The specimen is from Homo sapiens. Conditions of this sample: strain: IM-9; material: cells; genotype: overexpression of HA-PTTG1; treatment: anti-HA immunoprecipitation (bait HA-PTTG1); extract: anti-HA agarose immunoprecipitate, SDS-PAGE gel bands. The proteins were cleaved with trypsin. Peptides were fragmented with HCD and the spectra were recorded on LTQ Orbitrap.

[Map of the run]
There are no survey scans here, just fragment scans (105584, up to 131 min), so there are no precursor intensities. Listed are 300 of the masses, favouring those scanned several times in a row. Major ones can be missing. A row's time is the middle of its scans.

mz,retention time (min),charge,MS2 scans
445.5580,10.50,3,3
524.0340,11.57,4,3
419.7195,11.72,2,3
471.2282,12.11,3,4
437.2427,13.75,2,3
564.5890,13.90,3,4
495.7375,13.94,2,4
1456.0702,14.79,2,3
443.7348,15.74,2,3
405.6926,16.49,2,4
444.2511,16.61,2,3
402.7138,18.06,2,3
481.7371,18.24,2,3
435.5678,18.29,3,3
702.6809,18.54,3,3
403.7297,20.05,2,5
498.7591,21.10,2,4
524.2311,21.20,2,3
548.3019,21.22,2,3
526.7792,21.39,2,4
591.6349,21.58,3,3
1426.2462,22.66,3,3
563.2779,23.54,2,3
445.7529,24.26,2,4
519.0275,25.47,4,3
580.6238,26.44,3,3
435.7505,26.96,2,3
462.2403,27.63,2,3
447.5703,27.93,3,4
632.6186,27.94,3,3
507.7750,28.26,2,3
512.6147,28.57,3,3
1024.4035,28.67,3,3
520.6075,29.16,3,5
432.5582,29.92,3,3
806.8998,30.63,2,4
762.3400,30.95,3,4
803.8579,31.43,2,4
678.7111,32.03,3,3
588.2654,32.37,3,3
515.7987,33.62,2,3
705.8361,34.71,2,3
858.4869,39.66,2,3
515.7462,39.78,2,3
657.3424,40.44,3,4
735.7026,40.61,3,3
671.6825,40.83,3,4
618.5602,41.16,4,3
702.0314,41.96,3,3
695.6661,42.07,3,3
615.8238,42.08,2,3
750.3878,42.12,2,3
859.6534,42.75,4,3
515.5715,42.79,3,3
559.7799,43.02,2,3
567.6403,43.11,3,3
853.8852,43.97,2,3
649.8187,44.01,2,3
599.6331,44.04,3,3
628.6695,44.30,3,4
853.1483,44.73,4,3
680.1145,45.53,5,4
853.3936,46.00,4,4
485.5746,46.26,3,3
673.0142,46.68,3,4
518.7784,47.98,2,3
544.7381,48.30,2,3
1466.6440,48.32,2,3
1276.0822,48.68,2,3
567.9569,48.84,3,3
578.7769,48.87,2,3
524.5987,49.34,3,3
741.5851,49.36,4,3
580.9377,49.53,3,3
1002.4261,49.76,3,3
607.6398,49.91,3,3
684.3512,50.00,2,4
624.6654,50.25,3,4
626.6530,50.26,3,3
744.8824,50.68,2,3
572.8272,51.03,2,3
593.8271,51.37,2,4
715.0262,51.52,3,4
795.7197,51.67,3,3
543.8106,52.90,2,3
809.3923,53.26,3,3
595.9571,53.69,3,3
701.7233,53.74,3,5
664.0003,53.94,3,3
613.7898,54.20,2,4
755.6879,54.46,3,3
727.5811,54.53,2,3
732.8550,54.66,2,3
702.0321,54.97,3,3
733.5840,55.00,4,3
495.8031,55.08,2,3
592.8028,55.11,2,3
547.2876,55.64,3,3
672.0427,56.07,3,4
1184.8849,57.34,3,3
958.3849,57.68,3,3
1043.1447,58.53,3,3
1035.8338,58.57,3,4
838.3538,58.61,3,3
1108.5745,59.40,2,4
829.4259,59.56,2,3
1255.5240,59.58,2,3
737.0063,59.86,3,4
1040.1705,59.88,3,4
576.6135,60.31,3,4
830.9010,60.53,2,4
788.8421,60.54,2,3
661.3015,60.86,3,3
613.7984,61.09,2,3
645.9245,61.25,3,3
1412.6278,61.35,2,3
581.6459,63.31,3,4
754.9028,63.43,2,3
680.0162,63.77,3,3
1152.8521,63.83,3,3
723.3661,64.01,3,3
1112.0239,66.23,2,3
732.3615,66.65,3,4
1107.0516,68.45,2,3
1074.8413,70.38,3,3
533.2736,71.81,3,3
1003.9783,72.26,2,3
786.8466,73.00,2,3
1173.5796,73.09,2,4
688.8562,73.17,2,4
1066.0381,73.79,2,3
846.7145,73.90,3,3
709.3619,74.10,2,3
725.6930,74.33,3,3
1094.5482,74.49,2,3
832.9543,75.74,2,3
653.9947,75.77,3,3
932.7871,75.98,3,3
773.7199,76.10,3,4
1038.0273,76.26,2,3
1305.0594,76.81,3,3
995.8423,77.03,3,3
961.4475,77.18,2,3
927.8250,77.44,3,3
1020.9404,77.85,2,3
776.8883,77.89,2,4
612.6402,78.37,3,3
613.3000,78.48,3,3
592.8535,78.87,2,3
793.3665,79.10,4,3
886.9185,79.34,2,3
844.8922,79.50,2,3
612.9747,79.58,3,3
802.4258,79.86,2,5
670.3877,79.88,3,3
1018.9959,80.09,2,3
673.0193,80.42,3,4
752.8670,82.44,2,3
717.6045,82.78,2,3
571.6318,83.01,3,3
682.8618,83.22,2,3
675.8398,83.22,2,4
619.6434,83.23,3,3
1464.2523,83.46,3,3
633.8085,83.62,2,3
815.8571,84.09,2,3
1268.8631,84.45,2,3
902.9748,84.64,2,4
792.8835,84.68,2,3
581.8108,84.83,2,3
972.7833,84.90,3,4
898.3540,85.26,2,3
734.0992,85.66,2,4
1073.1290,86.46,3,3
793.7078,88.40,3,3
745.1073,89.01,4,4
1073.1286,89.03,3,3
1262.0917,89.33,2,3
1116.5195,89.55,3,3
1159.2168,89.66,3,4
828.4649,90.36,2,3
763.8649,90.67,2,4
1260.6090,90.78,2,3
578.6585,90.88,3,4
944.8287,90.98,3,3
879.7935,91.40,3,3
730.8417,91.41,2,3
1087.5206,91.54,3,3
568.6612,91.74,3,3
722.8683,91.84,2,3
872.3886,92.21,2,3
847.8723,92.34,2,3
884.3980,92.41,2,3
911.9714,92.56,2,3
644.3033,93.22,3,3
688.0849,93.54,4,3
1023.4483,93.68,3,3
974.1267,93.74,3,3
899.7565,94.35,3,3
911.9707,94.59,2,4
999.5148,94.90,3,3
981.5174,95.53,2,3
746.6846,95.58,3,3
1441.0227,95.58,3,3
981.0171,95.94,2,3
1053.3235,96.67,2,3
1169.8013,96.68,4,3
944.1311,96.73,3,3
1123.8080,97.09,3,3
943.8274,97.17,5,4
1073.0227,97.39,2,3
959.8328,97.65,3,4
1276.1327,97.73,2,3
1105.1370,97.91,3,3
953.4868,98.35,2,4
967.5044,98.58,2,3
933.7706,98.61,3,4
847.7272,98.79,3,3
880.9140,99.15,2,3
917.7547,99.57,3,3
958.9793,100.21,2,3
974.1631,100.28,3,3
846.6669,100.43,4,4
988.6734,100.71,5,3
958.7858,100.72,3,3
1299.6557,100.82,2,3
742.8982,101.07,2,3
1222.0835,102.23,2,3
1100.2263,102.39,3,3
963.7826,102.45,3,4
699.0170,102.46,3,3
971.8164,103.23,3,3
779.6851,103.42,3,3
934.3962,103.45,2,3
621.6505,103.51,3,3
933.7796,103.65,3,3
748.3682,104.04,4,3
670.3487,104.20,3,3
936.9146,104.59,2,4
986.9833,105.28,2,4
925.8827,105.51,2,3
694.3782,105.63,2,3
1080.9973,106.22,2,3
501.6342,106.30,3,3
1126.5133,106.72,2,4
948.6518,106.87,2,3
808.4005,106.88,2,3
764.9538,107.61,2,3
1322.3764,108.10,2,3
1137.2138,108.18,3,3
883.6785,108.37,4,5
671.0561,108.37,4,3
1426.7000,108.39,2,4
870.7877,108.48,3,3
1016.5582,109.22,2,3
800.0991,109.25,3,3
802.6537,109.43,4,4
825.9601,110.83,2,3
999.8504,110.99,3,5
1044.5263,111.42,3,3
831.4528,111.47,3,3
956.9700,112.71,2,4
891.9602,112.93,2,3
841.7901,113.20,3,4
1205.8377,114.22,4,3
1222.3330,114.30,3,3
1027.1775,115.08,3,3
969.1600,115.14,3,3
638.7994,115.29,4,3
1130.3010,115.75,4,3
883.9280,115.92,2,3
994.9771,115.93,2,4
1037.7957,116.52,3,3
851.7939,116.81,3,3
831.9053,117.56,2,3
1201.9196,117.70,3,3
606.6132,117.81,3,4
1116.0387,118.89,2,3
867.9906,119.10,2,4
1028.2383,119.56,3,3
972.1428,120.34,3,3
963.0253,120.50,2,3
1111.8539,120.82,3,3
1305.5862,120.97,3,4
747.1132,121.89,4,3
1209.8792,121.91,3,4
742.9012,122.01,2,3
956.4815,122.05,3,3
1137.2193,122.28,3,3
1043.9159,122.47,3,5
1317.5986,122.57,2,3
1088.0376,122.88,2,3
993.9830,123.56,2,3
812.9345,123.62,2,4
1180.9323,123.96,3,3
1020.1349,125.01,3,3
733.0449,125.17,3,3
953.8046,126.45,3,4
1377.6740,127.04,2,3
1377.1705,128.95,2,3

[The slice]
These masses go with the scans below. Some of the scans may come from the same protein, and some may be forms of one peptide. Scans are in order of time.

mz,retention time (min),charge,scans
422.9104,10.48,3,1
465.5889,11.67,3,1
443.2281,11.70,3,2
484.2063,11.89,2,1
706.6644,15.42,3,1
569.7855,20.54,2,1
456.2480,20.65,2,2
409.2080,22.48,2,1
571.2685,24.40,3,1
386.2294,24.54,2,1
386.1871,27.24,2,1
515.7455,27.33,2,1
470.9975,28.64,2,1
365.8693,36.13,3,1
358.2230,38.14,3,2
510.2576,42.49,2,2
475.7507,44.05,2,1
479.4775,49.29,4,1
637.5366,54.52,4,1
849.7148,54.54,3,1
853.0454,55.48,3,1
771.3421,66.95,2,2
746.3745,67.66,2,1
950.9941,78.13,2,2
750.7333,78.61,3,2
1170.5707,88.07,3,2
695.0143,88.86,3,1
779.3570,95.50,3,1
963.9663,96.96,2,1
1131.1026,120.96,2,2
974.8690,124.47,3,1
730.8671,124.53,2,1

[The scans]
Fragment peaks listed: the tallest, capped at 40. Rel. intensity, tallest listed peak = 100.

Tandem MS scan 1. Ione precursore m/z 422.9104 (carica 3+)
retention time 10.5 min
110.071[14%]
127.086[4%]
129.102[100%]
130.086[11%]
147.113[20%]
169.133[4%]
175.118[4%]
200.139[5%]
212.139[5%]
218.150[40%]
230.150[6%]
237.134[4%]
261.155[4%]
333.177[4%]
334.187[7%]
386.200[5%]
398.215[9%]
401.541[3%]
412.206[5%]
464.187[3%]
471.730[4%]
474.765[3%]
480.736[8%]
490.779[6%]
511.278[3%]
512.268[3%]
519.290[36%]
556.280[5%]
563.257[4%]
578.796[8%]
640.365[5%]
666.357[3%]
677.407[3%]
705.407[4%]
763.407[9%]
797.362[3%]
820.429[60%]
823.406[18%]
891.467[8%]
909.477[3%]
Marked peaks: 147.113 = y(1) | 218.150 = y(2) | 333.177 = y(3) | 640.365 = y(6) | 490.779 = y(9)^2 | 519.290 = y(10)^2 | 230.150 = b(2) | 129.102 = y(1)-H2O | 130.086 = y(1)-NH3 | 200.139 = y(2)-H2O | 212.139 = b(2)-H2O | 398.215 = internal-GPSR
Match: TKGPSRPPLDAK
Posterior probability: 99%

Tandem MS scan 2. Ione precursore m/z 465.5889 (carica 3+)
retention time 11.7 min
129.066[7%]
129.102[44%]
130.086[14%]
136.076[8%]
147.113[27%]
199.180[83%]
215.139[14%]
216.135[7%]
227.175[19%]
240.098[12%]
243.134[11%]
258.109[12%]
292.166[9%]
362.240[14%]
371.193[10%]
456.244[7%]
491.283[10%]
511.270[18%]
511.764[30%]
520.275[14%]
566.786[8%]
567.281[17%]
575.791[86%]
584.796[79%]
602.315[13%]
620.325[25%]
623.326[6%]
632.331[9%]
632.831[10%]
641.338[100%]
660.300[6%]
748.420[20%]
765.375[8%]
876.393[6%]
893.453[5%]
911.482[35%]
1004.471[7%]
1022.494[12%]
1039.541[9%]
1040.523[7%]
Marked peaks: 147.113 = y(1) | 362.240 = y(3) | 491.283 = y(4) | 620.325 = y(5) | 748.420 = y(6) | 911.482 = y(7) | 456.244 = y(7)^2 | 1039.541 = y(8) | 520.275 = y(8)^2 | 584.796 = y(9)^2 | 641.338 = y(10)^2 | 227.175 = b(2) | 129.102 = y(1)-H2O | 130.086 = y(1)-NH3 | 602.315 = y(5)-H2O | 511.270 = y(8)-H2O^2 | 511.764 = y(8)-NH3^2 | 575.791 = y(9)-H2O^2 | 632.331 = y(10)-H2O^2 | 632.831 = y(10)-NH3^2 | 199.180 = a(2) | 215.139 = internal-LE-CO | 216.135 = internal-SK | 240.098 = internal-EQ-H2O | 243.134 = internal-LE | 258.109 = internal-EQ | 292.166 = internal-YK | 371.193 = internal-LEQ | 136.076 = imm Y
Match: LLEQYKEESKK
Posterior probability: 99%

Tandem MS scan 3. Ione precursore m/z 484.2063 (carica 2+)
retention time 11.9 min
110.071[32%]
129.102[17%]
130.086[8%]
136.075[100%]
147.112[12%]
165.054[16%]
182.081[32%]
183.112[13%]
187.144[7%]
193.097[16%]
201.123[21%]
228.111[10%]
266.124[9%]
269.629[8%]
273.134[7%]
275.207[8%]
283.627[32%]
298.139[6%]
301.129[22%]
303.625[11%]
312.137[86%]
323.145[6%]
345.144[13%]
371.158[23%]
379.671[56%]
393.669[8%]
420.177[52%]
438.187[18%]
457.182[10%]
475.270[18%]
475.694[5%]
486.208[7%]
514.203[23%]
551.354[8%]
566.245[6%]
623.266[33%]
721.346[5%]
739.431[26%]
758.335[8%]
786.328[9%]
Marked peaks: 182.081 = y(1) | 345.144 = y(2) | 301.129 = b(2) | 438.187 = b(3) | 566.245 = b(4) | 283.627 = b(4)^2 | 623.266 = b(5) | 312.137 = b(5)^2 | 786.328 = b(6) | 393.669 = b(6)^2 | 420.177 = b(3)-H2O | 303.625 = b(5)-NH3^2 | 273.134 = a(2) | 758.335 = a(6) | 475.694 = precursor-NH3^2 | 266.124 = internal-HQ | 323.145 = internal-HQG | 486.208 = internal-YHQG | 110.071 = imm H | 136.075 = imm Y
Match: HYHQGYY
Posterior probability: 95%

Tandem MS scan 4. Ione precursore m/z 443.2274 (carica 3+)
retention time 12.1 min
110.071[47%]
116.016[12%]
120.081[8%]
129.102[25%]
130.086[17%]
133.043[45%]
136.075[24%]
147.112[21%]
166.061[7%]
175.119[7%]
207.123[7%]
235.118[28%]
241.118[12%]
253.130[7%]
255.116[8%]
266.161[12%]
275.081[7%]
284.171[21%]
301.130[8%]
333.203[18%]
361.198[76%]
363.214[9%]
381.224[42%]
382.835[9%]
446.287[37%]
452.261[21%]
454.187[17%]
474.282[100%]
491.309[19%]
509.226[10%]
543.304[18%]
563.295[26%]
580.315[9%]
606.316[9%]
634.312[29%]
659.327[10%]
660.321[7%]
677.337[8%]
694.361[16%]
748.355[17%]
Marked peaks: 147.112 = y(1) | 284.171 = y(2) | 381.224 = y(3) | 452.261 = y(4) | 580.315 = y(5) | 694.361 = y(6) | 361.198 = b(3) | 474.282 = b(4) | 634.312 = b(5) | 748.355 = b(6) | 129.102 = y(1)-H2O | 130.086 = y(1)-NH3 | 266.161 = y(2)-H2O | 363.214 = y(3)-H2O | 563.295 = y(5)-NH3 | 677.337 = y(6)-NH3 | 333.203 = a(3) | 446.287 = a(4) | 606.316 = a(5) | 207.123 = internal-PH-CO | 235.118 = internal-PH | 275.081 = internal-C[Carbamidomethyl]N | 110.071 = imm H | 120.081 = imm F | 133.043 = imm C(cam)
Match: RGFLC[Carbamidomethyl]NQAPHK
Posterior probability: 99%

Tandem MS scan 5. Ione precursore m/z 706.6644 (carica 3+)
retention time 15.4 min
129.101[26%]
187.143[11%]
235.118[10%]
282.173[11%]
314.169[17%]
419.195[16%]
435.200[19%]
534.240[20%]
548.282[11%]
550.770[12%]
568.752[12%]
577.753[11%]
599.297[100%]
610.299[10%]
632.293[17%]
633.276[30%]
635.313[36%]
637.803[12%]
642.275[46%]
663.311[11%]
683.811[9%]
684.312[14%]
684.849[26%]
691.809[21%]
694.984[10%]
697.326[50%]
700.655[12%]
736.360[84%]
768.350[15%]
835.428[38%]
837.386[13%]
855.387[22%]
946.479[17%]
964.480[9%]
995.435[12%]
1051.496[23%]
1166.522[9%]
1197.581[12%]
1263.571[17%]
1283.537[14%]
Marked peaks: 435.200 = y(3) | 548.282 = y(4) | 635.313 = y(5) | 736.360 = y(6) | 835.428 = y(7) | 964.480 = y(8) | 1051.496 = y(9) | 1166.522 = y(10) | 1263.571 = y(11) | 632.293 = y(11)^2 | 995.435 = y(19)^2 | 610.299 = b(6) | 768.350 = b(8) | 855.387 = b(9) | 534.240 = b(11)^2 | 577.753 = b(12)^2 | 1283.537 = b(13) | 642.275 = b(13)^2 | 691.809 = b(14)^2 | 129.101 = y(1)-H2O | 663.311 = b(7)-H2O | 837.386 = b(9)-H2O | 419.195 = b(9)-H2O^2 | 568.752 = b(12)-H2O^2 | 633.276 = b(13)-H2O^2 | 700.655 = precursor-H2O^3
Match: KSEAGHASSPDSEVTSLC[Carbamidomethyl]QK
Posterior probability: 99%

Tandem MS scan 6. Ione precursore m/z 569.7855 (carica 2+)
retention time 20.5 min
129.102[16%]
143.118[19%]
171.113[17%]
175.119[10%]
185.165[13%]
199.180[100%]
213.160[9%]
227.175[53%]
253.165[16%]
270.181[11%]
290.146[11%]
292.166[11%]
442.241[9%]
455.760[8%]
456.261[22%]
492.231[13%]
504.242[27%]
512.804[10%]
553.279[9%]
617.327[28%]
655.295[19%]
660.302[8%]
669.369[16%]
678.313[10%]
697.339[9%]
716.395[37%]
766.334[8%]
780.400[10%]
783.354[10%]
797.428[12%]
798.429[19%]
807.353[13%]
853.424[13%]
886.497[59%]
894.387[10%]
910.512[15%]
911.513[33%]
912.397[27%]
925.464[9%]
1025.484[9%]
Against scan 2, the neutral mass is about 256.19 Da lighter. Shared peaks include that scan's b(2). Moved by the same mass: that scan's y(6) to 492.231 (y(4) here), y(7) to 655.295 (y(5) here), y(8) to 783.354 (y(6) here).
Marked peaks: 492.231 = y(4) | 655.295 = y(5) | 783.354 = y(6) | 912.397 = y(7) | 1025.484 = y(8) | 227.175 = b(2) | 766.334 = y(6)-NH3 | 894.387 = y(7)-H2O | 504.242 = y(8)-H2O^2 | 199.180 = a(2)
Match: LLEQYKEES
Posterior probability: 99%

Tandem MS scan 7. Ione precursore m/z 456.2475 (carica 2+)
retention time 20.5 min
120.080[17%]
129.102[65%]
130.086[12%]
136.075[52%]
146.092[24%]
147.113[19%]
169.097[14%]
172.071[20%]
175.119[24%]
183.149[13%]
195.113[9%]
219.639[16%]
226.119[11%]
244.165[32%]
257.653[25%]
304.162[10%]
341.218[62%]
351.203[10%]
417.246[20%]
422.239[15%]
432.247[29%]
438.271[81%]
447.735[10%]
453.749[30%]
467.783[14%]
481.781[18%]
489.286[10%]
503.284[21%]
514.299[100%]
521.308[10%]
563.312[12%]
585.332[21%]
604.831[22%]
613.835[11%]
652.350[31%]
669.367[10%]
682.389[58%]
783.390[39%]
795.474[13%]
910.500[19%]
Marked peaks: 147.113 = y(1) | 351.203 = y(3) | 422.239 = y(4) | 521.308 = y(5) | 652.350 = y(6) | 783.390 = y(7) | 129.102 = y(1)-H2O | 130.086 = y(1)-NH3 | 447.735 = precursor-NH3^2 | 120.080 = imm F
Match: KMMVAGFK
Posterior probability: 99%

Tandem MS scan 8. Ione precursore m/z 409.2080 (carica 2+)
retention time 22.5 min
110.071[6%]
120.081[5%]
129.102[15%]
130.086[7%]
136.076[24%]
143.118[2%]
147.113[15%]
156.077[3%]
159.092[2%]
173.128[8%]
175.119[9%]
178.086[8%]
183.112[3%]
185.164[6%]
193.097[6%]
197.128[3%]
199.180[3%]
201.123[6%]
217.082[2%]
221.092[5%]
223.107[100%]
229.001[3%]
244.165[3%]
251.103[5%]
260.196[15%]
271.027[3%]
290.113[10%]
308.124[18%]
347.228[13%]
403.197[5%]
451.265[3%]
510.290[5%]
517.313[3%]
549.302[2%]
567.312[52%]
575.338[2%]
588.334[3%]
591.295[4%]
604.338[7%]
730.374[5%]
Marked peaks: 147.113 = y(1) | 260.196 = y(2) | 347.228 = y(3) | 510.290 = y(4) | 567.312 = y(5) | 730.374 = y(6) | 251.103 = b(2) | 308.124 = b(3) | 129.102 = y(1)-H2O | 130.086 = y(1)-NH3 | 549.302 = y(5)-H2O | 290.113 = b(3)-H2O | 223.107 = a(2) | 173.128 = internal-SL-CO | 183.112 = internal-SL-H2O | 193.097 = internal-YG-CO | 201.123 = internal-SL | 221.092 = internal-YG | 136.076 = imm Y
Match: SYGYSLK
Posterior probability: 99%

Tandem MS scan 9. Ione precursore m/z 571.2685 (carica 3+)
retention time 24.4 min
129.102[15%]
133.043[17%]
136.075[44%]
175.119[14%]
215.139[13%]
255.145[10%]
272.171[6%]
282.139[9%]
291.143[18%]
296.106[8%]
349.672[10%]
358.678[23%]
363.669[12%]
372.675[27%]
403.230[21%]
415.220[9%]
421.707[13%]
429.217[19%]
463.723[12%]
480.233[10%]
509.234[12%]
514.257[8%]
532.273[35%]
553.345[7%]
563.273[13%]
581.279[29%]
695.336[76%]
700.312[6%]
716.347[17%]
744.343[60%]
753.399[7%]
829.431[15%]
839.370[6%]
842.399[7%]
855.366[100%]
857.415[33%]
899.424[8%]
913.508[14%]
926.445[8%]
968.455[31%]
Marked peaks: 175.119 = y(1) | 403.230 = y(3) | 532.273 = y(4) | 695.336 = y(5) | 855.366 = y(6) | 968.455 = y(7) | 480.233 = b(4) | 581.279 = b(5) | 291.143 = b(5)^2 | 744.343 = b(6) | 372.675 = b(6)^2 | 429.217 = b(7)^2 | 509.234 = b(8)^2 | 514.257 = y(4)-H2O | 563.273 = b(5)-H2O | 282.139 = b(5)-H2O^2 | 363.669 = b(6)-H2O^2 | 716.347 = a(6) | 133.043 = imm C(cam) | 136.075 = imm Y
Match: GRHETYLC[Carbamidomethyl]YEVER
Posterior probability: 99%

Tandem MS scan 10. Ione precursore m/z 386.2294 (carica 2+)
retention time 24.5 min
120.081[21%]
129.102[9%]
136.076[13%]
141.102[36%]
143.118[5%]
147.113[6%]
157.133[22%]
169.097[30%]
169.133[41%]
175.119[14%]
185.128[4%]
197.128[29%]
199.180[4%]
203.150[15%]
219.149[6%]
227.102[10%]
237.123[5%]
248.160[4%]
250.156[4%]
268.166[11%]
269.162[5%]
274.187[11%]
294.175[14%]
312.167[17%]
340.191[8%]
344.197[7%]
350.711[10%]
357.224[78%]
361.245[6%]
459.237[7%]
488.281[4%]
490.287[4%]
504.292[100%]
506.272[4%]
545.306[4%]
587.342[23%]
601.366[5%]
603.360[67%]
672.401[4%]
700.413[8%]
Marked peaks: 203.150 = y(1) | 357.224 = y(3) | 504.292 = y(4) | 603.360 = y(5) | 700.413 = y(6) | 350.711 = y(6)^2 | 169.097 = b(2) | 268.166 = b(3) | 250.156 = b(3)-H2O | 141.102 = a(2) | 169.133 = internal-PV-CO | 197.128 = internal-PV | 344.197 = internal-PVF | 120.081 = imm F
Match: APVFPGR[Dimethyl]
Posterior probability: 85%

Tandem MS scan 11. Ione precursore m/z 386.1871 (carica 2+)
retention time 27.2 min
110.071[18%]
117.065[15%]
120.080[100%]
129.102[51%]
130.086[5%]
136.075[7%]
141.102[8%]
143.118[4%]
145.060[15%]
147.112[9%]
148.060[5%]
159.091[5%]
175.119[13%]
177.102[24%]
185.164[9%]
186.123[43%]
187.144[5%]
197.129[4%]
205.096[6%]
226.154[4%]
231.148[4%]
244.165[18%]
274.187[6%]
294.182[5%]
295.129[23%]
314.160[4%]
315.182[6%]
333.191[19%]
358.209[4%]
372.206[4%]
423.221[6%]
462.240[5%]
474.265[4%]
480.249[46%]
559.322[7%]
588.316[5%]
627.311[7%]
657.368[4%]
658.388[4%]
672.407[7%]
Marked peaks: 148.060 = y(1) | 295.129 = y(2) | 423.221 = y(3) | 480.249 = y(4) | 627.311 = y(5) | 314.160 = y(5)^2 | 145.060 = b(2) | 117.065 = a(2) | 177.102 = internal-GF-CO | 186.123 = internal-GK | 205.096 = internal-GF | 333.191 = internal-FGK | 120.080 = imm F
Match: SGFGKFE
Posterior probability: 95%

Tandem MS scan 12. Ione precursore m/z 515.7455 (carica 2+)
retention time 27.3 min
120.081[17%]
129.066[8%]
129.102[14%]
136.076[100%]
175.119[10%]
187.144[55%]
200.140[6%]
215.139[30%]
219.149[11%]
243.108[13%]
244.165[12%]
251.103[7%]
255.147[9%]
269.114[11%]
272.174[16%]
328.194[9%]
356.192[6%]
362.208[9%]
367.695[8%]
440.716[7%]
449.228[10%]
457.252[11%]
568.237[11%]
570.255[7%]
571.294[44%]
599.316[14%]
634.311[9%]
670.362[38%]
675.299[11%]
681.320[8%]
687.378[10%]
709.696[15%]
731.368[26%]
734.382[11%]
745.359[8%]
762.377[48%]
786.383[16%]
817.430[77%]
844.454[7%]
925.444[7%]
Marked peaks: 269.114 = y(2) | 675.299 = y(5) | 129.066 = b(2) | 243.108 = b(3) | 356.192 = b(4) | 599.316 = b(6) | 762.377 = b(7) | 925.444 = b(8) | 251.103 = y(2)-H2O | 745.359 = b(7)-NH3 | 734.382 = a(7) | 570.255 = internal-KDYY | 136.076 = imm Y
Match: GANLKDYYS
Posterior probability: 99%

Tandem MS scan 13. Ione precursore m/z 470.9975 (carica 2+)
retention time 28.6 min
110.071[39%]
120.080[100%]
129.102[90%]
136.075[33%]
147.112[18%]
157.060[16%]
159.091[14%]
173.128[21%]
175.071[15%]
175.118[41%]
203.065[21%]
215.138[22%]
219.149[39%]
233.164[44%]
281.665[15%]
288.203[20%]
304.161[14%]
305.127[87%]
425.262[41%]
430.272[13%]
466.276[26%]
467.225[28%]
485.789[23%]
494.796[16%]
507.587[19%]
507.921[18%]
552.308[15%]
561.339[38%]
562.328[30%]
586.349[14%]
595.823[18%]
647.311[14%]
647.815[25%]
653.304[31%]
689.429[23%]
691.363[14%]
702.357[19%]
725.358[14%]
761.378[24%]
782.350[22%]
Marked peaks: none
Match: no confident match

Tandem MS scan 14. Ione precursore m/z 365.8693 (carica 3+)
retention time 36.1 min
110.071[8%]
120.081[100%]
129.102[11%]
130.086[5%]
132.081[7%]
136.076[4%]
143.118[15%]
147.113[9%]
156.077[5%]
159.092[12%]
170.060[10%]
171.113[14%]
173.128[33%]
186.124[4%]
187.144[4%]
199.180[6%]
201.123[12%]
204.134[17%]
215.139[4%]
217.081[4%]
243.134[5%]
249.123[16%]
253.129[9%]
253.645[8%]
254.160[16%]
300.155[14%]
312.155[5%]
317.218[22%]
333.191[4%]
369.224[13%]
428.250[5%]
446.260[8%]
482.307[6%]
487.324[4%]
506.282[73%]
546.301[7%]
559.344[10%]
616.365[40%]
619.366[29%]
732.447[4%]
Marked peaks: 156.077 = y(1) | 253.129 = y(2) | 506.282 = y(4) | 253.645 = y(4)^2 | 619.366 = y(5) | 732.447 = y(6) | 249.123 = a(2) | 173.128 = internal-SI-CO | 201.123 = internal-SI | 217.081 = internal-ES | 254.160 = internal-PR | 110.071 = imm H | 120.081 = imm F
Match: FESILPRPH
Posterior probability: 99%

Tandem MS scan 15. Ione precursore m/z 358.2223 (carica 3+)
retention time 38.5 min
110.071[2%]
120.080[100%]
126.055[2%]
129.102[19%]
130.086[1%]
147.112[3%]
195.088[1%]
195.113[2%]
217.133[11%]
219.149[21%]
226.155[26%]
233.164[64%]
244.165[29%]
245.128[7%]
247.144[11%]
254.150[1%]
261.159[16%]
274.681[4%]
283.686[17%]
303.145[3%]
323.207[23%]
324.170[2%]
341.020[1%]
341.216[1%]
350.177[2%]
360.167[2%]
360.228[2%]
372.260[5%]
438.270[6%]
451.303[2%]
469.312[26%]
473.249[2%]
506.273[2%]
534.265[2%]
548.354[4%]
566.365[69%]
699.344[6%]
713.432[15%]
Marked peaks: 147.112 = y(1) | 244.165 = y(2) | 372.260 = y(3) | 469.312 = y(4) | 566.365 = y(5) | 283.686 = y(5)^2 | 713.432 = y(6) | 247.144 = b(2) | 360.228 = b(3) | 129.102 = y(1)-H2O | 130.086 = y(1)-NH3 | 226.155 = y(2)-H2O | 451.303 = y(4)-H2O | 219.149 = a(2) | 195.113 = internal-PP | 217.133 = internal-FP-CO | 233.164 = internal-FL-CO | 245.128 = internal-FP | 261.159 = internal-FL | 323.207 = internal-PPK | 120.080 = imm F
Match: VFLFPPKPK
Posterior probability: 50%
Other contenders: VFIFPPKPK (50%)
The I/L forms fit the peaks equally well.

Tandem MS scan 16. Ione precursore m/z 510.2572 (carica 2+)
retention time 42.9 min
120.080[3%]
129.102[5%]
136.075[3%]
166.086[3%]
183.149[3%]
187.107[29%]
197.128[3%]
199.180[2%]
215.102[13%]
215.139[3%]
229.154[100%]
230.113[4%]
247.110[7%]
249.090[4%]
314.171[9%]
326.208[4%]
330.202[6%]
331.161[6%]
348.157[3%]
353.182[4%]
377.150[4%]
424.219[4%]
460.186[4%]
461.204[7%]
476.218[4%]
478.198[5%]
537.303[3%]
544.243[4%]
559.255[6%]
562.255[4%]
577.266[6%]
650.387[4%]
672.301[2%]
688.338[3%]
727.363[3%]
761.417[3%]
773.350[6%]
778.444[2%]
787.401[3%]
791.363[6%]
Marked peaks: 229.154 = y(2) | 330.202 = y(3) | 215.102 = b(2) | 314.171 = b(3) | 461.204 = b(4) | 562.255 = b(5) | 791.363 = b(7) | 688.338 = y(6)-H2O | 787.401 = y(7)-H2O | 544.243 = b(5)-H2O | 672.301 = b(6)-H2O | 727.363 = b(7)-CH4SO | 773.350 = b(7)-H2O | 187.107 = a(2) | 230.113 = internal-TQ | 247.110 = internal-VM[Oxidation] | 249.090 = internal-M[Oxidation]T | 331.161 = internal-TQT | 348.157 = internal-VM[Oxidation]T | 377.150 = internal-M[Oxidation]TQ | 476.218 = internal-VM[Oxidation]TQ | 478.198 = internal-M[Oxidation]TQT
Match: DVVM[Oxidation]TQTPL
Posterior probability: 99%

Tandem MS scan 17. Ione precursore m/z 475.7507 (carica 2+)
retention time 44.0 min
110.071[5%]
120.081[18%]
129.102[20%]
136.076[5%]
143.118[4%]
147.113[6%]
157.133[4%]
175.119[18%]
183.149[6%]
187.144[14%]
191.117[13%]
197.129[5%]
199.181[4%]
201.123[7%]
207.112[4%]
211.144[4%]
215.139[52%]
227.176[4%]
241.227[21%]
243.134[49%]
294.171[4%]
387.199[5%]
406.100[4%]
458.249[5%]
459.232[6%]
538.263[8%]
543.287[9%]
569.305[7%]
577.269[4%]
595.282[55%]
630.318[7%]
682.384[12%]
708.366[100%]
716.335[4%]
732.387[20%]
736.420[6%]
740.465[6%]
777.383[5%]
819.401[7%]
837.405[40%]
Marked peaks: none
Match: none found

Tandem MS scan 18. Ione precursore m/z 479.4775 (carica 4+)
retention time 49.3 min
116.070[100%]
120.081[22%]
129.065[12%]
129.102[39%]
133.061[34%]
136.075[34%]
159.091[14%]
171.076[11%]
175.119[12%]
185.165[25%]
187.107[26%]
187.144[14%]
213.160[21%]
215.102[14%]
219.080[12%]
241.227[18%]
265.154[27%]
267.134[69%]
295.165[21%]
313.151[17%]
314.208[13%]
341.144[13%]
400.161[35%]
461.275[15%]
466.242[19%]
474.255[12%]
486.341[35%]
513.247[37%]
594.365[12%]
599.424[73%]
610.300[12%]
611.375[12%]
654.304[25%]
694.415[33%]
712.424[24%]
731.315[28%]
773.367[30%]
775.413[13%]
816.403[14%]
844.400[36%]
Marked peaks: none
Match: none found

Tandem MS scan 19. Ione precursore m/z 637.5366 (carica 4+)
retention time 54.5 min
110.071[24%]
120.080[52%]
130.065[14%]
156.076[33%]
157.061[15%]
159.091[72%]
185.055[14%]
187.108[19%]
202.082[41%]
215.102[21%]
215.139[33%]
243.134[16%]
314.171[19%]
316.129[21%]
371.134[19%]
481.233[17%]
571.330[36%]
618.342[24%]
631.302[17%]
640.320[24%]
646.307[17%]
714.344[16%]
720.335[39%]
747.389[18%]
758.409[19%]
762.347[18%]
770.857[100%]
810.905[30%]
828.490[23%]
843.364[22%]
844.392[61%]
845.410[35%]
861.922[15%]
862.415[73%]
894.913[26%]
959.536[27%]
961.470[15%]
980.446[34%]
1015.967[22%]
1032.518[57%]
Marked peaks: 156.076 = y(1) | 714.344 = y(6) | 980.446 = y(8) | 640.320 = y(11)^2 | 720.335 = y(12)^2 | 770.857 = y(13)^2 | 844.392 = y(14)^2 | 894.913 = y(15)^2 | 1015.967 = y(18)^2 | 202.082 = b(2) | 762.347 = y(13)-NH3^2 | 185.055 = b(2)-NH3 | 371.134 = b(3)-NH3 | 187.108 = internal-SV | 316.129 = internal-WE | 110.071 = imm H | 120.080 = imm F | 159.091 = imm W
Match: SNWEAGNTFTC[Carbamidomethyl]SVLHEGLHNHH
Posterior probability: 90%

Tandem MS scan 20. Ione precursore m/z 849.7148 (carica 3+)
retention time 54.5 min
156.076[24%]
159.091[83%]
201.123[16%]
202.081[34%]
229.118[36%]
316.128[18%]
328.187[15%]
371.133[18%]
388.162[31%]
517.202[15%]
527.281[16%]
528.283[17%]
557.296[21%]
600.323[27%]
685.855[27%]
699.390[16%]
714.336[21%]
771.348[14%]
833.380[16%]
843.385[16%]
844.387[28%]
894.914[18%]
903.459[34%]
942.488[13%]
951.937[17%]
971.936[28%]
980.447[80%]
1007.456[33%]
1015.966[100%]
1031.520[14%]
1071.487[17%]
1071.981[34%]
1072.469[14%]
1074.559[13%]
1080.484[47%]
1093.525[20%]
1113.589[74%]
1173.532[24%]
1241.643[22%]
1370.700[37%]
The same neutral mass as scan 19, in a different charge state and at about the same time. Recurring here: that scan's b(2), y(1), y(6), y(8), y(14)^2, y(15)^2 and y(18)^2.
Marked peaks: 156.076 = y(1) | 714.336 = y(6) | 843.385 = y(7) | 980.447 = y(8) | 1093.525 = y(9) | 844.387 = y(14)^2 | 894.914 = y(15)^2 | 951.937 = y(16)^2 | 1015.966 = y(18)^2 | 1080.484 = y(19)^2 | 1173.532 = y(20)^2 | 202.081 = b(2) | 388.162 = b(3) | 517.202 = b(4) | 971.936 = y(17)-NH3^2 | 1007.456 = y(18)-NH3^2 | 1071.487 = y(19)-H2O^2 | 1071.981 = y(19)-NH3^2 | 371.133 = b(3)-NH3 | 316.128 = internal-WE | 159.091 = imm W
Match: SNWEAGNTFTC[Carbamidomethyl]SVLHEGLHNHH
Posterior probability: 99%

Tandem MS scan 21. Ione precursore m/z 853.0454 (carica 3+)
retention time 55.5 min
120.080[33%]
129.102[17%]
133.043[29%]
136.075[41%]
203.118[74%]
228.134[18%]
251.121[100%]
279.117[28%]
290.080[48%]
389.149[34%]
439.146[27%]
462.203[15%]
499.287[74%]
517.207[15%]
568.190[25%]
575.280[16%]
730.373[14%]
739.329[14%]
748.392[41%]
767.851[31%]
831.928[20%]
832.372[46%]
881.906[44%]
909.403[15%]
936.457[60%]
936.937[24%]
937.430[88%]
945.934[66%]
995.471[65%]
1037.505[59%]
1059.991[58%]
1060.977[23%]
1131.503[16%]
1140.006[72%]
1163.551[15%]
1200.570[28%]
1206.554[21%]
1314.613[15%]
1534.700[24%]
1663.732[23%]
Marked peaks: 748.392 = y(7) | 936.457 = y(9) | 1037.505 = y(10) | 1200.570 = y(11) | 1314.613 = y(12) | 1534.700 = y(14) | 767.851 = y(14)^2 | 1663.732 = y(15) | 832.372 = y(15)^2 | 881.906 = y(16)^2 | 945.934 = y(17)^2 | 995.471 = y(18)^2 | 1059.991 = y(19)^2 | 1140.006 = y(20)^2 | 279.117 = b(2) | 439.146 = b(3) | 568.190 = b(4) | 129.102 = y(1)-H2O | 936.937 = y(17)-H2O^2 | 937.430 = y(17)-NH3^2 | 1131.503 = y(20)-NH3^2 | 251.121 = a(2) | 228.134 = internal-VQ | 290.080 = internal-C[Carbamidomethyl]E | 389.149 = internal-C[Carbamidomethyl]EV | 517.207 = internal-C[Carbamidomethyl]EVQ | 120.080 = imm F | 133.043 = imm C(cam) | 136.075 = imm Y
Match: FMC[Carbamidomethyl]EVQVEGYNYTGMGNSTNKK
Posterior probability: 99%

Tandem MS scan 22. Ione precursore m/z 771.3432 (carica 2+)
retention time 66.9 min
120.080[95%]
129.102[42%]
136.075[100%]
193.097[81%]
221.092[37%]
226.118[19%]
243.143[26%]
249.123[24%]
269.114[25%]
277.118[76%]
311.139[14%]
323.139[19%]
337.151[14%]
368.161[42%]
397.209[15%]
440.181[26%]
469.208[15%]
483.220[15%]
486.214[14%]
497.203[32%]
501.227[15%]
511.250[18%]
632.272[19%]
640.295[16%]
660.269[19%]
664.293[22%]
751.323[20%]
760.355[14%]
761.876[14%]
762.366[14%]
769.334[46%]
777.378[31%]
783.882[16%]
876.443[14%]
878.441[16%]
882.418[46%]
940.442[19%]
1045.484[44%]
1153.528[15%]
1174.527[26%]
Marked peaks: 269.114 = y(2) | 397.209 = y(3) | 511.250 = y(4) | 640.295 = y(5) | 769.334 = y(6) | 882.418 = y(7) | 1045.484 = y(8) | 1174.527 = y(9) | 221.092 = b(2) | 368.161 = b(3) | 497.203 = b(4) | 660.269 = b(5) | 751.323 = y(6)-H2O | 193.097 = a(2) | 469.208 = a(4) | 632.272 = a(5) | 243.143 = internal-NK | 249.123 = internal-FE-CO | 277.118 = internal-FE | 311.139 = internal-YF | 440.181 = internal-YFE | 501.227 = internal-EENK | 120.080 = imm F | 136.075 = imm Y
Match: GYFEYIEENKYS
Posterior probability: 99%

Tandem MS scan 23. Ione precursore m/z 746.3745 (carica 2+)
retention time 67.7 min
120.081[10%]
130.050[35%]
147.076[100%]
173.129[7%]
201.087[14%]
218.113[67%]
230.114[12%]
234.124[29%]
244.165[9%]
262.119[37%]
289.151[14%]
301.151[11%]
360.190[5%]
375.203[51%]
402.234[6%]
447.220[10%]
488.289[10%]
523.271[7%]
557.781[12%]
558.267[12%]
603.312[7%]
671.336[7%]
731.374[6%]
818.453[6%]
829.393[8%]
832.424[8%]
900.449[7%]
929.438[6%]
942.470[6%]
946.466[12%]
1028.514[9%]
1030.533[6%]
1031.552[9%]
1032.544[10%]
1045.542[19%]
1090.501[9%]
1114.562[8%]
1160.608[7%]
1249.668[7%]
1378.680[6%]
Marked peaks: 147.076 = y(1) | 218.113 = y(2) | 289.151 = y(3) | 360.190 = y(4) | 447.220 = y(5) | 262.119 = b(2) | 375.203 = b(3) | 488.289 = b(4) | 603.312 = b(5) | 731.374 = b(6) | 832.424 = b(7) | 946.466 = b(8) | 1045.542 = b(9) | 130.050 = y(1)-NH3 | 201.087 = y(2)-NH3 | 929.438 = b(8)-NH3 | 1028.514 = b(9)-NH3 | 1114.562 = b(10)-H2O | 234.124 = a(2) | 230.114 = internal-QT | 301.151 = internal-NVS | 120.081 = imm F
Match: NFILDQTNVSAAAQ
Posterior probability: 99%

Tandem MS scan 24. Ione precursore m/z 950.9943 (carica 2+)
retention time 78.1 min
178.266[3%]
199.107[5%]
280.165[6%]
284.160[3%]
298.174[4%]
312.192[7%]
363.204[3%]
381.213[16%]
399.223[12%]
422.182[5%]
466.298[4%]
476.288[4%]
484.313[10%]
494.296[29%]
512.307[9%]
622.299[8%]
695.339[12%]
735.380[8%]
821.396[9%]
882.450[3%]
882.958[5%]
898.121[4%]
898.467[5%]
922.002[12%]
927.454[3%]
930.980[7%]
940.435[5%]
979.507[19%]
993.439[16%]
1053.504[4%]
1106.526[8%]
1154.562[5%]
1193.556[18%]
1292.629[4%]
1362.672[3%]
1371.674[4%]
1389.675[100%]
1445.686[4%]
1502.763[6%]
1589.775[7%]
Marked peaks: 422.182 = y(3) | 622.299 = y(5) | 821.396 = y(7) | 993.439 = y(9) | 1106.526 = y(10) | 1193.556 = y(11) | 1292.629 = y(12) | 1389.675 = y(13) | 695.339 = y(13)^2 | 1502.763 = y(14) | 199.107 = b(2) | 312.192 = b(3) | 399.223 = b(4) | 512.307 = b(5) | 1371.674 = y(13)-H2O | 381.213 = b(4)-H2O | 494.296 = b(5)-H2O | 484.313 = a(5) | 280.165 = internal-PLS-H2O | 284.160 = internal-PVS | 298.174 = internal-PLS
Match: TPLSLPVSLGDQASISC[Carbamidomethyl]R
Posterior probability: 99%

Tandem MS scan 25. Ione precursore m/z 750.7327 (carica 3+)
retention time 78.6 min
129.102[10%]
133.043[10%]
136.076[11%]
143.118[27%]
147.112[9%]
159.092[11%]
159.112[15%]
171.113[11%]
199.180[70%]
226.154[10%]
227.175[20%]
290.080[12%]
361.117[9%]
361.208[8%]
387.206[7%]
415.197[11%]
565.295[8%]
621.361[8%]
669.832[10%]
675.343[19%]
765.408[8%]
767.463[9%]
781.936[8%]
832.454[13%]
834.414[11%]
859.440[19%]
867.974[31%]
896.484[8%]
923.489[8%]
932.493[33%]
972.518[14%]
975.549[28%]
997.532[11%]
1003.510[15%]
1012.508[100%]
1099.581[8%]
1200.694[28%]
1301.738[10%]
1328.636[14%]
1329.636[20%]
Marked peaks: 147.112 = y(1) | 565.295 = y(4) | 765.408 = y(6) | 975.549 = y(8) | 1200.694 = y(10) | 1301.738 = y(11) | 781.936 = y(13)^2 | 832.454 = y(14)^2 | 867.974 = y(15)^2 | 932.493 = y(16)^2 | 1012.508 = y(17)^2 | 675.343 = y(17)^3 | 227.175 = b(2) | 387.206 = b(3) | 129.102 = y(1)-H2O | 923.489 = y(16)-H2O^2 | 1003.510 = y(17)-H2O^2 | 199.180 = a(2) | 226.154 = internal-PK | 290.080 = internal-C[Carbamidomethyl]E | 361.117 = internal-C[Carbamidomethyl]EA | 133.043 = imm C(cam) | 159.092 = imm W
Match: LIC[Carbamidomethyl]EATNFTPKPITVSW[Dioxidation]LK
Posterior probability: 85%

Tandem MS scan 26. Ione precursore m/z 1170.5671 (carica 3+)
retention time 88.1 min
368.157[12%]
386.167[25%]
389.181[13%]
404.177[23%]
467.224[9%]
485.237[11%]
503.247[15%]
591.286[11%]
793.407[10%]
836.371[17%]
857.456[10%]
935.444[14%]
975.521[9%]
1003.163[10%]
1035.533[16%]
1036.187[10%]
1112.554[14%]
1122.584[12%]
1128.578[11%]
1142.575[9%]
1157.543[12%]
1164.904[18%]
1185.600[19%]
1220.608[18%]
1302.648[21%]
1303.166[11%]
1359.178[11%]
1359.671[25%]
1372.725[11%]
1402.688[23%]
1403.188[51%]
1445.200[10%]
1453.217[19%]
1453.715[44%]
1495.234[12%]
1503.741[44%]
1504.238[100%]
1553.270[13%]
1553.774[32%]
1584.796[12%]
Marked peaks: 591.286 = y(6) | 975.521 = y(10) | 1122.584 = y(11) | 1372.725 = y(13) | 1584.796 = y(15) | 1035.533 = y(19)^2 | 1128.578 = y(20)^2 | 1185.600 = y(21)^2 | 1302.648 = y(23)^2 | 1359.671 = y(24)^2 | 1403.188 = y(25)^2 | 1453.715 = y(26)^2 | 1504.238 = y(27)^2 | 1553.774 = y(28)^2 | 1112.554 = y(31)^3 | 404.177 = b(5) | 503.247 = b(6) | 857.456 = y(9)-NH3 | 1445.200 = y(26)-NH3^2 | 1495.234 = y(27)-H2O^2 | 386.167 = b(5)-H2O | 485.237 = b(6)-H2O | 1164.904 = precursor-NH3^3
Match: SSTGAVTTSNYANWVQ[Deamidated]EKPDHLFTGLIGGTSNR
Posterior probability: 35%

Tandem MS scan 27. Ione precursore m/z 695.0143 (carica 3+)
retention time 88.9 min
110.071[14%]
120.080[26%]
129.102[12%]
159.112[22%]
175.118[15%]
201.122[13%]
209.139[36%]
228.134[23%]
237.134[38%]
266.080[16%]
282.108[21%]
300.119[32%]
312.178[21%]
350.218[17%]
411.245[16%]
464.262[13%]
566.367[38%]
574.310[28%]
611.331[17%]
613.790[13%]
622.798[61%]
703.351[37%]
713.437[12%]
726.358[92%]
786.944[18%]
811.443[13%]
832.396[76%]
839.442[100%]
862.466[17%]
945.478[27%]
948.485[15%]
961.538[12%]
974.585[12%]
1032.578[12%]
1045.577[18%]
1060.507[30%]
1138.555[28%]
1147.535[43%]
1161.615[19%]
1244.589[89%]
Marked peaks: 175.118 = y(1) | 312.178 = y(2) | 411.245 = y(3) | 574.310 = y(4) | 703.351 = y(5) | 832.396 = y(6) | 945.478 = y(7) | 1060.507 = y(8) | 1147.535 = y(9) | 1244.589 = y(10) | 622.798 = y(10)^2 | 237.134 = b(2) | 350.218 = b(3) | 464.262 = b(4) | 611.331 = b(5) | 726.358 = b(6) | 839.442 = b(7) | 1138.555 = b(10) | 613.790 = y(10)-H2O^2 | 209.139 = a(2) | 811.443 = a(7) | 282.108 = internal-PSD-H2O | 300.119 = internal-PSD | 110.071 = imm H | 120.080 = imm F
Match: HVINFDLPSDIEEYVHR
Posterior probability: 99%
Likely also present: INEAVEC[Carbamidomethyl]LLSLK (2+, m/z 694.88): 228.134 = b(2) | 862.466 = y(7) | 961.538 = y(8) | 1032.578 = y(9) | 1161.615 = y(10)

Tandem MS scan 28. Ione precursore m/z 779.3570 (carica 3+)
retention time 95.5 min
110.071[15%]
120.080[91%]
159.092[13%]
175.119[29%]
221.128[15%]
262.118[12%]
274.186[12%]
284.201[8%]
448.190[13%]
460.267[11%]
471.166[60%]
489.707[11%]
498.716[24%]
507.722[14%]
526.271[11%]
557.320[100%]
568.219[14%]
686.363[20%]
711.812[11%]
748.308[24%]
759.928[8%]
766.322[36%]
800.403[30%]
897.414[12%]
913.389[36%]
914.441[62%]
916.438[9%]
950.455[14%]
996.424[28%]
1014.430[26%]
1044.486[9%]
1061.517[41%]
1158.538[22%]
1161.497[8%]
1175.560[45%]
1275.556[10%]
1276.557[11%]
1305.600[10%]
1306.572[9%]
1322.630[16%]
Marked peaks: 175.119 = y(1) | 274.186 = y(2) | 460.267 = y(3) | 557.320 = y(4) | 686.363 = y(5) | 800.403 = y(6) | 914.441 = y(7) | 1061.517 = y(8) | 1175.560 = y(9) | 1322.630 = y(10) | 471.166 = b(4) | 568.219 = b(5) | 766.322 = b(7) | 913.389 = b(8) | 1014.430 = b(9) | 507.722 = b(9)^2 | 1161.497 = b(10) | 1275.556 = b(11) | 711.812 = b(12)^2 | 897.414 = y(7)-NH3 | 1044.486 = y(8)-NH3 | 1158.538 = y(9)-NH3 | 1305.600 = y(10)-NH3 | 748.308 = b(7)-H2O | 448.190 = b(8)-H2O^2 | 996.424 = b(9)-H2O | 498.716 = b(9)-H2O^2 | 262.118 = internal-FN | 110.071 = imm H | 120.080 = imm F | 159.092 = imm W | 1276.557 = b(11) M+1
Match: HSMDPPTFTFNFNNEPWVR
Posterior probability: 99%

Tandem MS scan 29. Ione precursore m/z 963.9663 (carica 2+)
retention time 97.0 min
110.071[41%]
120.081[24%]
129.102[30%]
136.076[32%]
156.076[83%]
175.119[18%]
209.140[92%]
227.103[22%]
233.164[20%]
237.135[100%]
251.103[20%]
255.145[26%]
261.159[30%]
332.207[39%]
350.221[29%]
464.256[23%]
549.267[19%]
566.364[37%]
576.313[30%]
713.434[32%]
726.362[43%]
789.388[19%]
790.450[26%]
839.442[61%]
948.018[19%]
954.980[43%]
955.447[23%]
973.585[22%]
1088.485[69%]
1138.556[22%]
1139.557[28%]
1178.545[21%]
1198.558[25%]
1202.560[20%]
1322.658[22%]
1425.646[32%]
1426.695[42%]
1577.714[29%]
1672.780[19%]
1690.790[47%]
Relative to scan 27, the neutral mass is about 156.10 Da lighter. Shared peaks include scan 27's b(2), b(3), b(4), b(6), b(7) and b(10). Moved by the same mass: that scan's y(2) to 156.076 (y(1) here), y(3) to 255.145 (y(2) here), y(7) to 789.388 (y(6) here), y(10) to 1088.485 (y(9) here).
Marked peaks: 156.076 = y(1) | 255.145 = y(2) | 789.388 = y(6) | 1088.485 = y(9) | 1577.714 = y(13) | 1690.790 = y(14) | 237.135 = b(2) | 350.221 = b(3) | 464.256 = b(4) | 726.362 = b(6) | 839.442 = b(7) | 1138.556 = b(10) | 1672.780 = b(14) | 332.207 = b(3)-H2O | 209.140 = a(2) | 955.447 = precursor-NH3^2 | 110.071 = imm H | 120.081 = imm F | 136.076 = imm Y | 1139.557 = b(10) M+1
Match: HVINFDLPSDIEEYVH
Posterior probability: 99%

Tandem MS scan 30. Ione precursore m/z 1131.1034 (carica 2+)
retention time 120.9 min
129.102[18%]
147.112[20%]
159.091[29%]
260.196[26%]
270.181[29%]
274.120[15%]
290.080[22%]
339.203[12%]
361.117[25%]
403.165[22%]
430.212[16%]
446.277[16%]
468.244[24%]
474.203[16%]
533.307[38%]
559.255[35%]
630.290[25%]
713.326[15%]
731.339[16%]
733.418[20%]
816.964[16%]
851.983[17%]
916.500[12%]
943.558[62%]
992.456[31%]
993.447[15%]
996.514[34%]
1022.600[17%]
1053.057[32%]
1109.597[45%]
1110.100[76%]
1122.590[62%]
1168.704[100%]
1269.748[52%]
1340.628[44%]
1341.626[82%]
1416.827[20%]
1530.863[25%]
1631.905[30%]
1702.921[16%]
Marked peaks: 147.112 = y(1) | 260.196 = y(2) | 446.277 = y(3) | 533.307 = y(4) | 733.418 = y(6) | 943.558 = y(8) | 1168.704 = y(10) | 1269.748 = y(11) | 1416.827 = y(12) | 1530.863 = y(13) | 1631.905 = y(14) | 851.983 = y(15)^2 | 916.500 = y(16)^2 | 996.514 = y(17)^2 | 1053.057 = y(18)^2 | 270.181 = b(2) | 430.212 = b(3) | 559.255 = b(4) | 630.290 = b(5) | 731.339 = b(6) | 992.456 = b(8) | 713.326 = b(6)-H2O | 129.102 = a(1) | 1122.590 = precursor-NH3^2 | 274.120 = internal-IC[Carbamidomethyl] | 290.080 = internal-C[Carbamidomethyl]E | 361.117 = internal-C[Carbamidomethyl]EA | 403.165 = internal-IC[Carbamidomethyl]E | 474.203 = internal-IC[Carbamidomethyl]EA | 159.091 = imm W
Match: [Carbamyl]-LIC[Carbamidomethyl]EATNFTPKPITVSWLK
Posterior probability: 85%

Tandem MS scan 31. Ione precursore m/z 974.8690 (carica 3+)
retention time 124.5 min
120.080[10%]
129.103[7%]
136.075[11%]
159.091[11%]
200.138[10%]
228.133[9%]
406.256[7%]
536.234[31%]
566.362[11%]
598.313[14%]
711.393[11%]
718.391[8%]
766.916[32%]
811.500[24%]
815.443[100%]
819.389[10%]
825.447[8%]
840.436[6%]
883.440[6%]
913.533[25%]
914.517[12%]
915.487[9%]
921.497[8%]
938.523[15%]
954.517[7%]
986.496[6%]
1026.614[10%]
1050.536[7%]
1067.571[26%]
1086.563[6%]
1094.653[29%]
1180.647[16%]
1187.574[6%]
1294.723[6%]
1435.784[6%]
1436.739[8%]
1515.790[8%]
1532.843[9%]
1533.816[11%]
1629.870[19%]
Marked peaks: 811.500 = y(8) | 406.256 = y(8)^2 | 1094.653 = y(11) | 1435.784 = y(14) | 718.391 = y(14)^2 | 1532.843 = y(15) | 766.916 = y(15)^2 | 1629.870 = y(16) | 815.443 = y(16)^2 | 228.133 = b(2) | 598.313 = b(5) | 711.393 = b(6) | 825.447 = b(7) | 938.523 = b(8) | 1067.571 = b(9) | 1180.647 = b(10) | 129.103 = y(1)-H2O | 1515.790 = y(15)-NH3 | 921.497 = b(8)-NH3 | 1050.536 = b(9)-NH3 | 200.138 = a(2) | 536.234 = internal-PPPED
Match: NIIQELNLEILPPPEDPSVPVALNIGK
Posterior probability: 90%

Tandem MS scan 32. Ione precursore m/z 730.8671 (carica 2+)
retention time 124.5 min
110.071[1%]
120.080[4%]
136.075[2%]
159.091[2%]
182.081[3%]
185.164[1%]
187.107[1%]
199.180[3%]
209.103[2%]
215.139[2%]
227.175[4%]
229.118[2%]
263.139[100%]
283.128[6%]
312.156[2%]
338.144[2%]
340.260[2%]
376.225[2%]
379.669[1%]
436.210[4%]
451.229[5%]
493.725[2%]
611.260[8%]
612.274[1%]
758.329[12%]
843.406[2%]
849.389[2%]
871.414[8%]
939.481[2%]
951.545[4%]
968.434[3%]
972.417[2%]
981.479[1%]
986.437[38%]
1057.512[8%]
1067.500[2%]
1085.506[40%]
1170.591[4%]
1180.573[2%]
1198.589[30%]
Marked peaks: 263.139 = y(2) | 376.225 = y(3) | 209.103 = b(2) | 338.144 = b(3) | 451.229 = b(4) | 611.260 = b(5) | 758.329 = b(6) | 379.669 = b(6)^2 | 871.414 = b(7) | 436.210 = b(7)^2 | 986.437 = b(8) | 493.725 = b(8)^2 | 1085.506 = b(9) | 1198.589 = b(10) | 968.434 = b(8)-H2O | 1067.500 = b(9)-H2O | 1180.573 = b(10)-H2O | 1057.512 = a(9) | 1170.591 = a(10) | 229.118 = internal-LD | 110.071 = imm H | 120.080 = imm F
Match: HAELC[Carbamidomethyl]FLDVIPF
Posterior probability: 99%

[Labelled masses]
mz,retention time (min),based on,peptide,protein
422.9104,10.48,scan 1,TKGPSRPPLDAK,APOBEC3G
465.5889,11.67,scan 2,LLEQYKEESKK,HNRNPU
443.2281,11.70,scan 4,RGFLC[Carbamidomethyl]NQAPHK,APOBEC3G
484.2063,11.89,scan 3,HYHQGYY,HNRNPU
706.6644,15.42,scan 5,KSEAGHASSPDSEVTSLC[Carbamidomethyl]QK,ZCCHC8
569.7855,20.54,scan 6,LLEQYKEES,HNRNPU
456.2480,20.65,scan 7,KMMVAGFK,HNRNPU
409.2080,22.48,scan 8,SYGYSLK,HNRNPU
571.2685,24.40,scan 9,GRHETYLC[Carbamidomethyl]YEVER,APOBEC3G
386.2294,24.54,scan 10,APVFPGR[Dimethyl],HNRNPU
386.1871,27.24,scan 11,SGFGKFE,DDX3X
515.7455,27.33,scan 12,GANLKDYYS,DHX9
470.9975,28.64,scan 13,unlabelled,-
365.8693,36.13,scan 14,FESILPRPH,DHX9
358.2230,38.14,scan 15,VFLFPPKPK (I or L uncertain),-
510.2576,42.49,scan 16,DVVM[Oxidation]TQTPL,-
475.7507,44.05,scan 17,unlabelled,-
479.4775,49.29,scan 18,unlabelled,-
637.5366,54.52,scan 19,SNWEAGNTFTC[Carbamidomethyl]SVLHEGLHNHH,-
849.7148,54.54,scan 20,SNWEAGNTFTC[Carbamidomethyl]SVLHEGLHNHH,-
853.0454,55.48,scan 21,FMC[Carbamidomethyl]EVQVEGYNYTGMGNSTNKK,DHX9
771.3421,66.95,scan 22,GYFEYIEENKYS,HNRNPU
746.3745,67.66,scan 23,NFILDQTNVSAAAQ,HNRNPU
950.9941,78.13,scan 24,TPLSLPVSLGDQASISC[Carbamidomethyl]R,-
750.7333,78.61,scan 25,LIC[Carbamidomethyl]EATNFTPKPITVSW[Dioxidation]LK,-
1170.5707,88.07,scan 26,SSTGAVTTSNYANWVQ[Deamidated]EKPDHLFTGLIGGTSNR (only a guess),-
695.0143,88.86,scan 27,HVINFDLPSDIEEYVHR,DDX3X (or a close relative)
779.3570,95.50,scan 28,HSMDPPTFTFNFNNEPWVR,APOBEC3G
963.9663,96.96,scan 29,HVINFDLPSDIEEYVH,DDX3X (or a close relative)
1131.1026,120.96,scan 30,[Carbamyl]-LIC[Carbamidomethyl]EATNFTPKPITVSWLK,-
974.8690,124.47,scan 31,NIIQELNLEILPPPEDPSVPVALNIGK,DHX9
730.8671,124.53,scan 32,HAELC[Carbamidomethyl]FLDVIPF,APOBEC3G

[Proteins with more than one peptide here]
- Scans 1, 4, 9, 28 and 32: 5 peptides of DNA dC->dU-editing enzyme APOBEC-3G (APOBEC3G, Q9HC16). These scans cover residues 41-52, 195-226, 239-249 and 257-268 of its 384 residues.
- Scans 2, 3, 6, 7, 8, 10, 22 and 23: 8 peptides of Heterogeneous nuclear ribonucleoprotein U (HNRNPU, Q00839). These scans cover residues 256-267, 378-384, 536-543, 576-589, 665-675, 756-762 and 819-825 of its 825 residues.
- Scans 11, 27 and 29: 3 peptides of ATP-dependent RNA helicase DDX3X (DDX3X, O00571). These scans cover residues 114-120 and 512-528 of its 662 residues. 2 of the peptides could also come from a close relative.
- Scans 12, 14, 21 and 31: 4 peptides of ATP-dependent RNA helicase A (DHX9, Q08211). These scans cover residues 34-55, 142-150, 288-314 and 475-483 of its 1270 residues.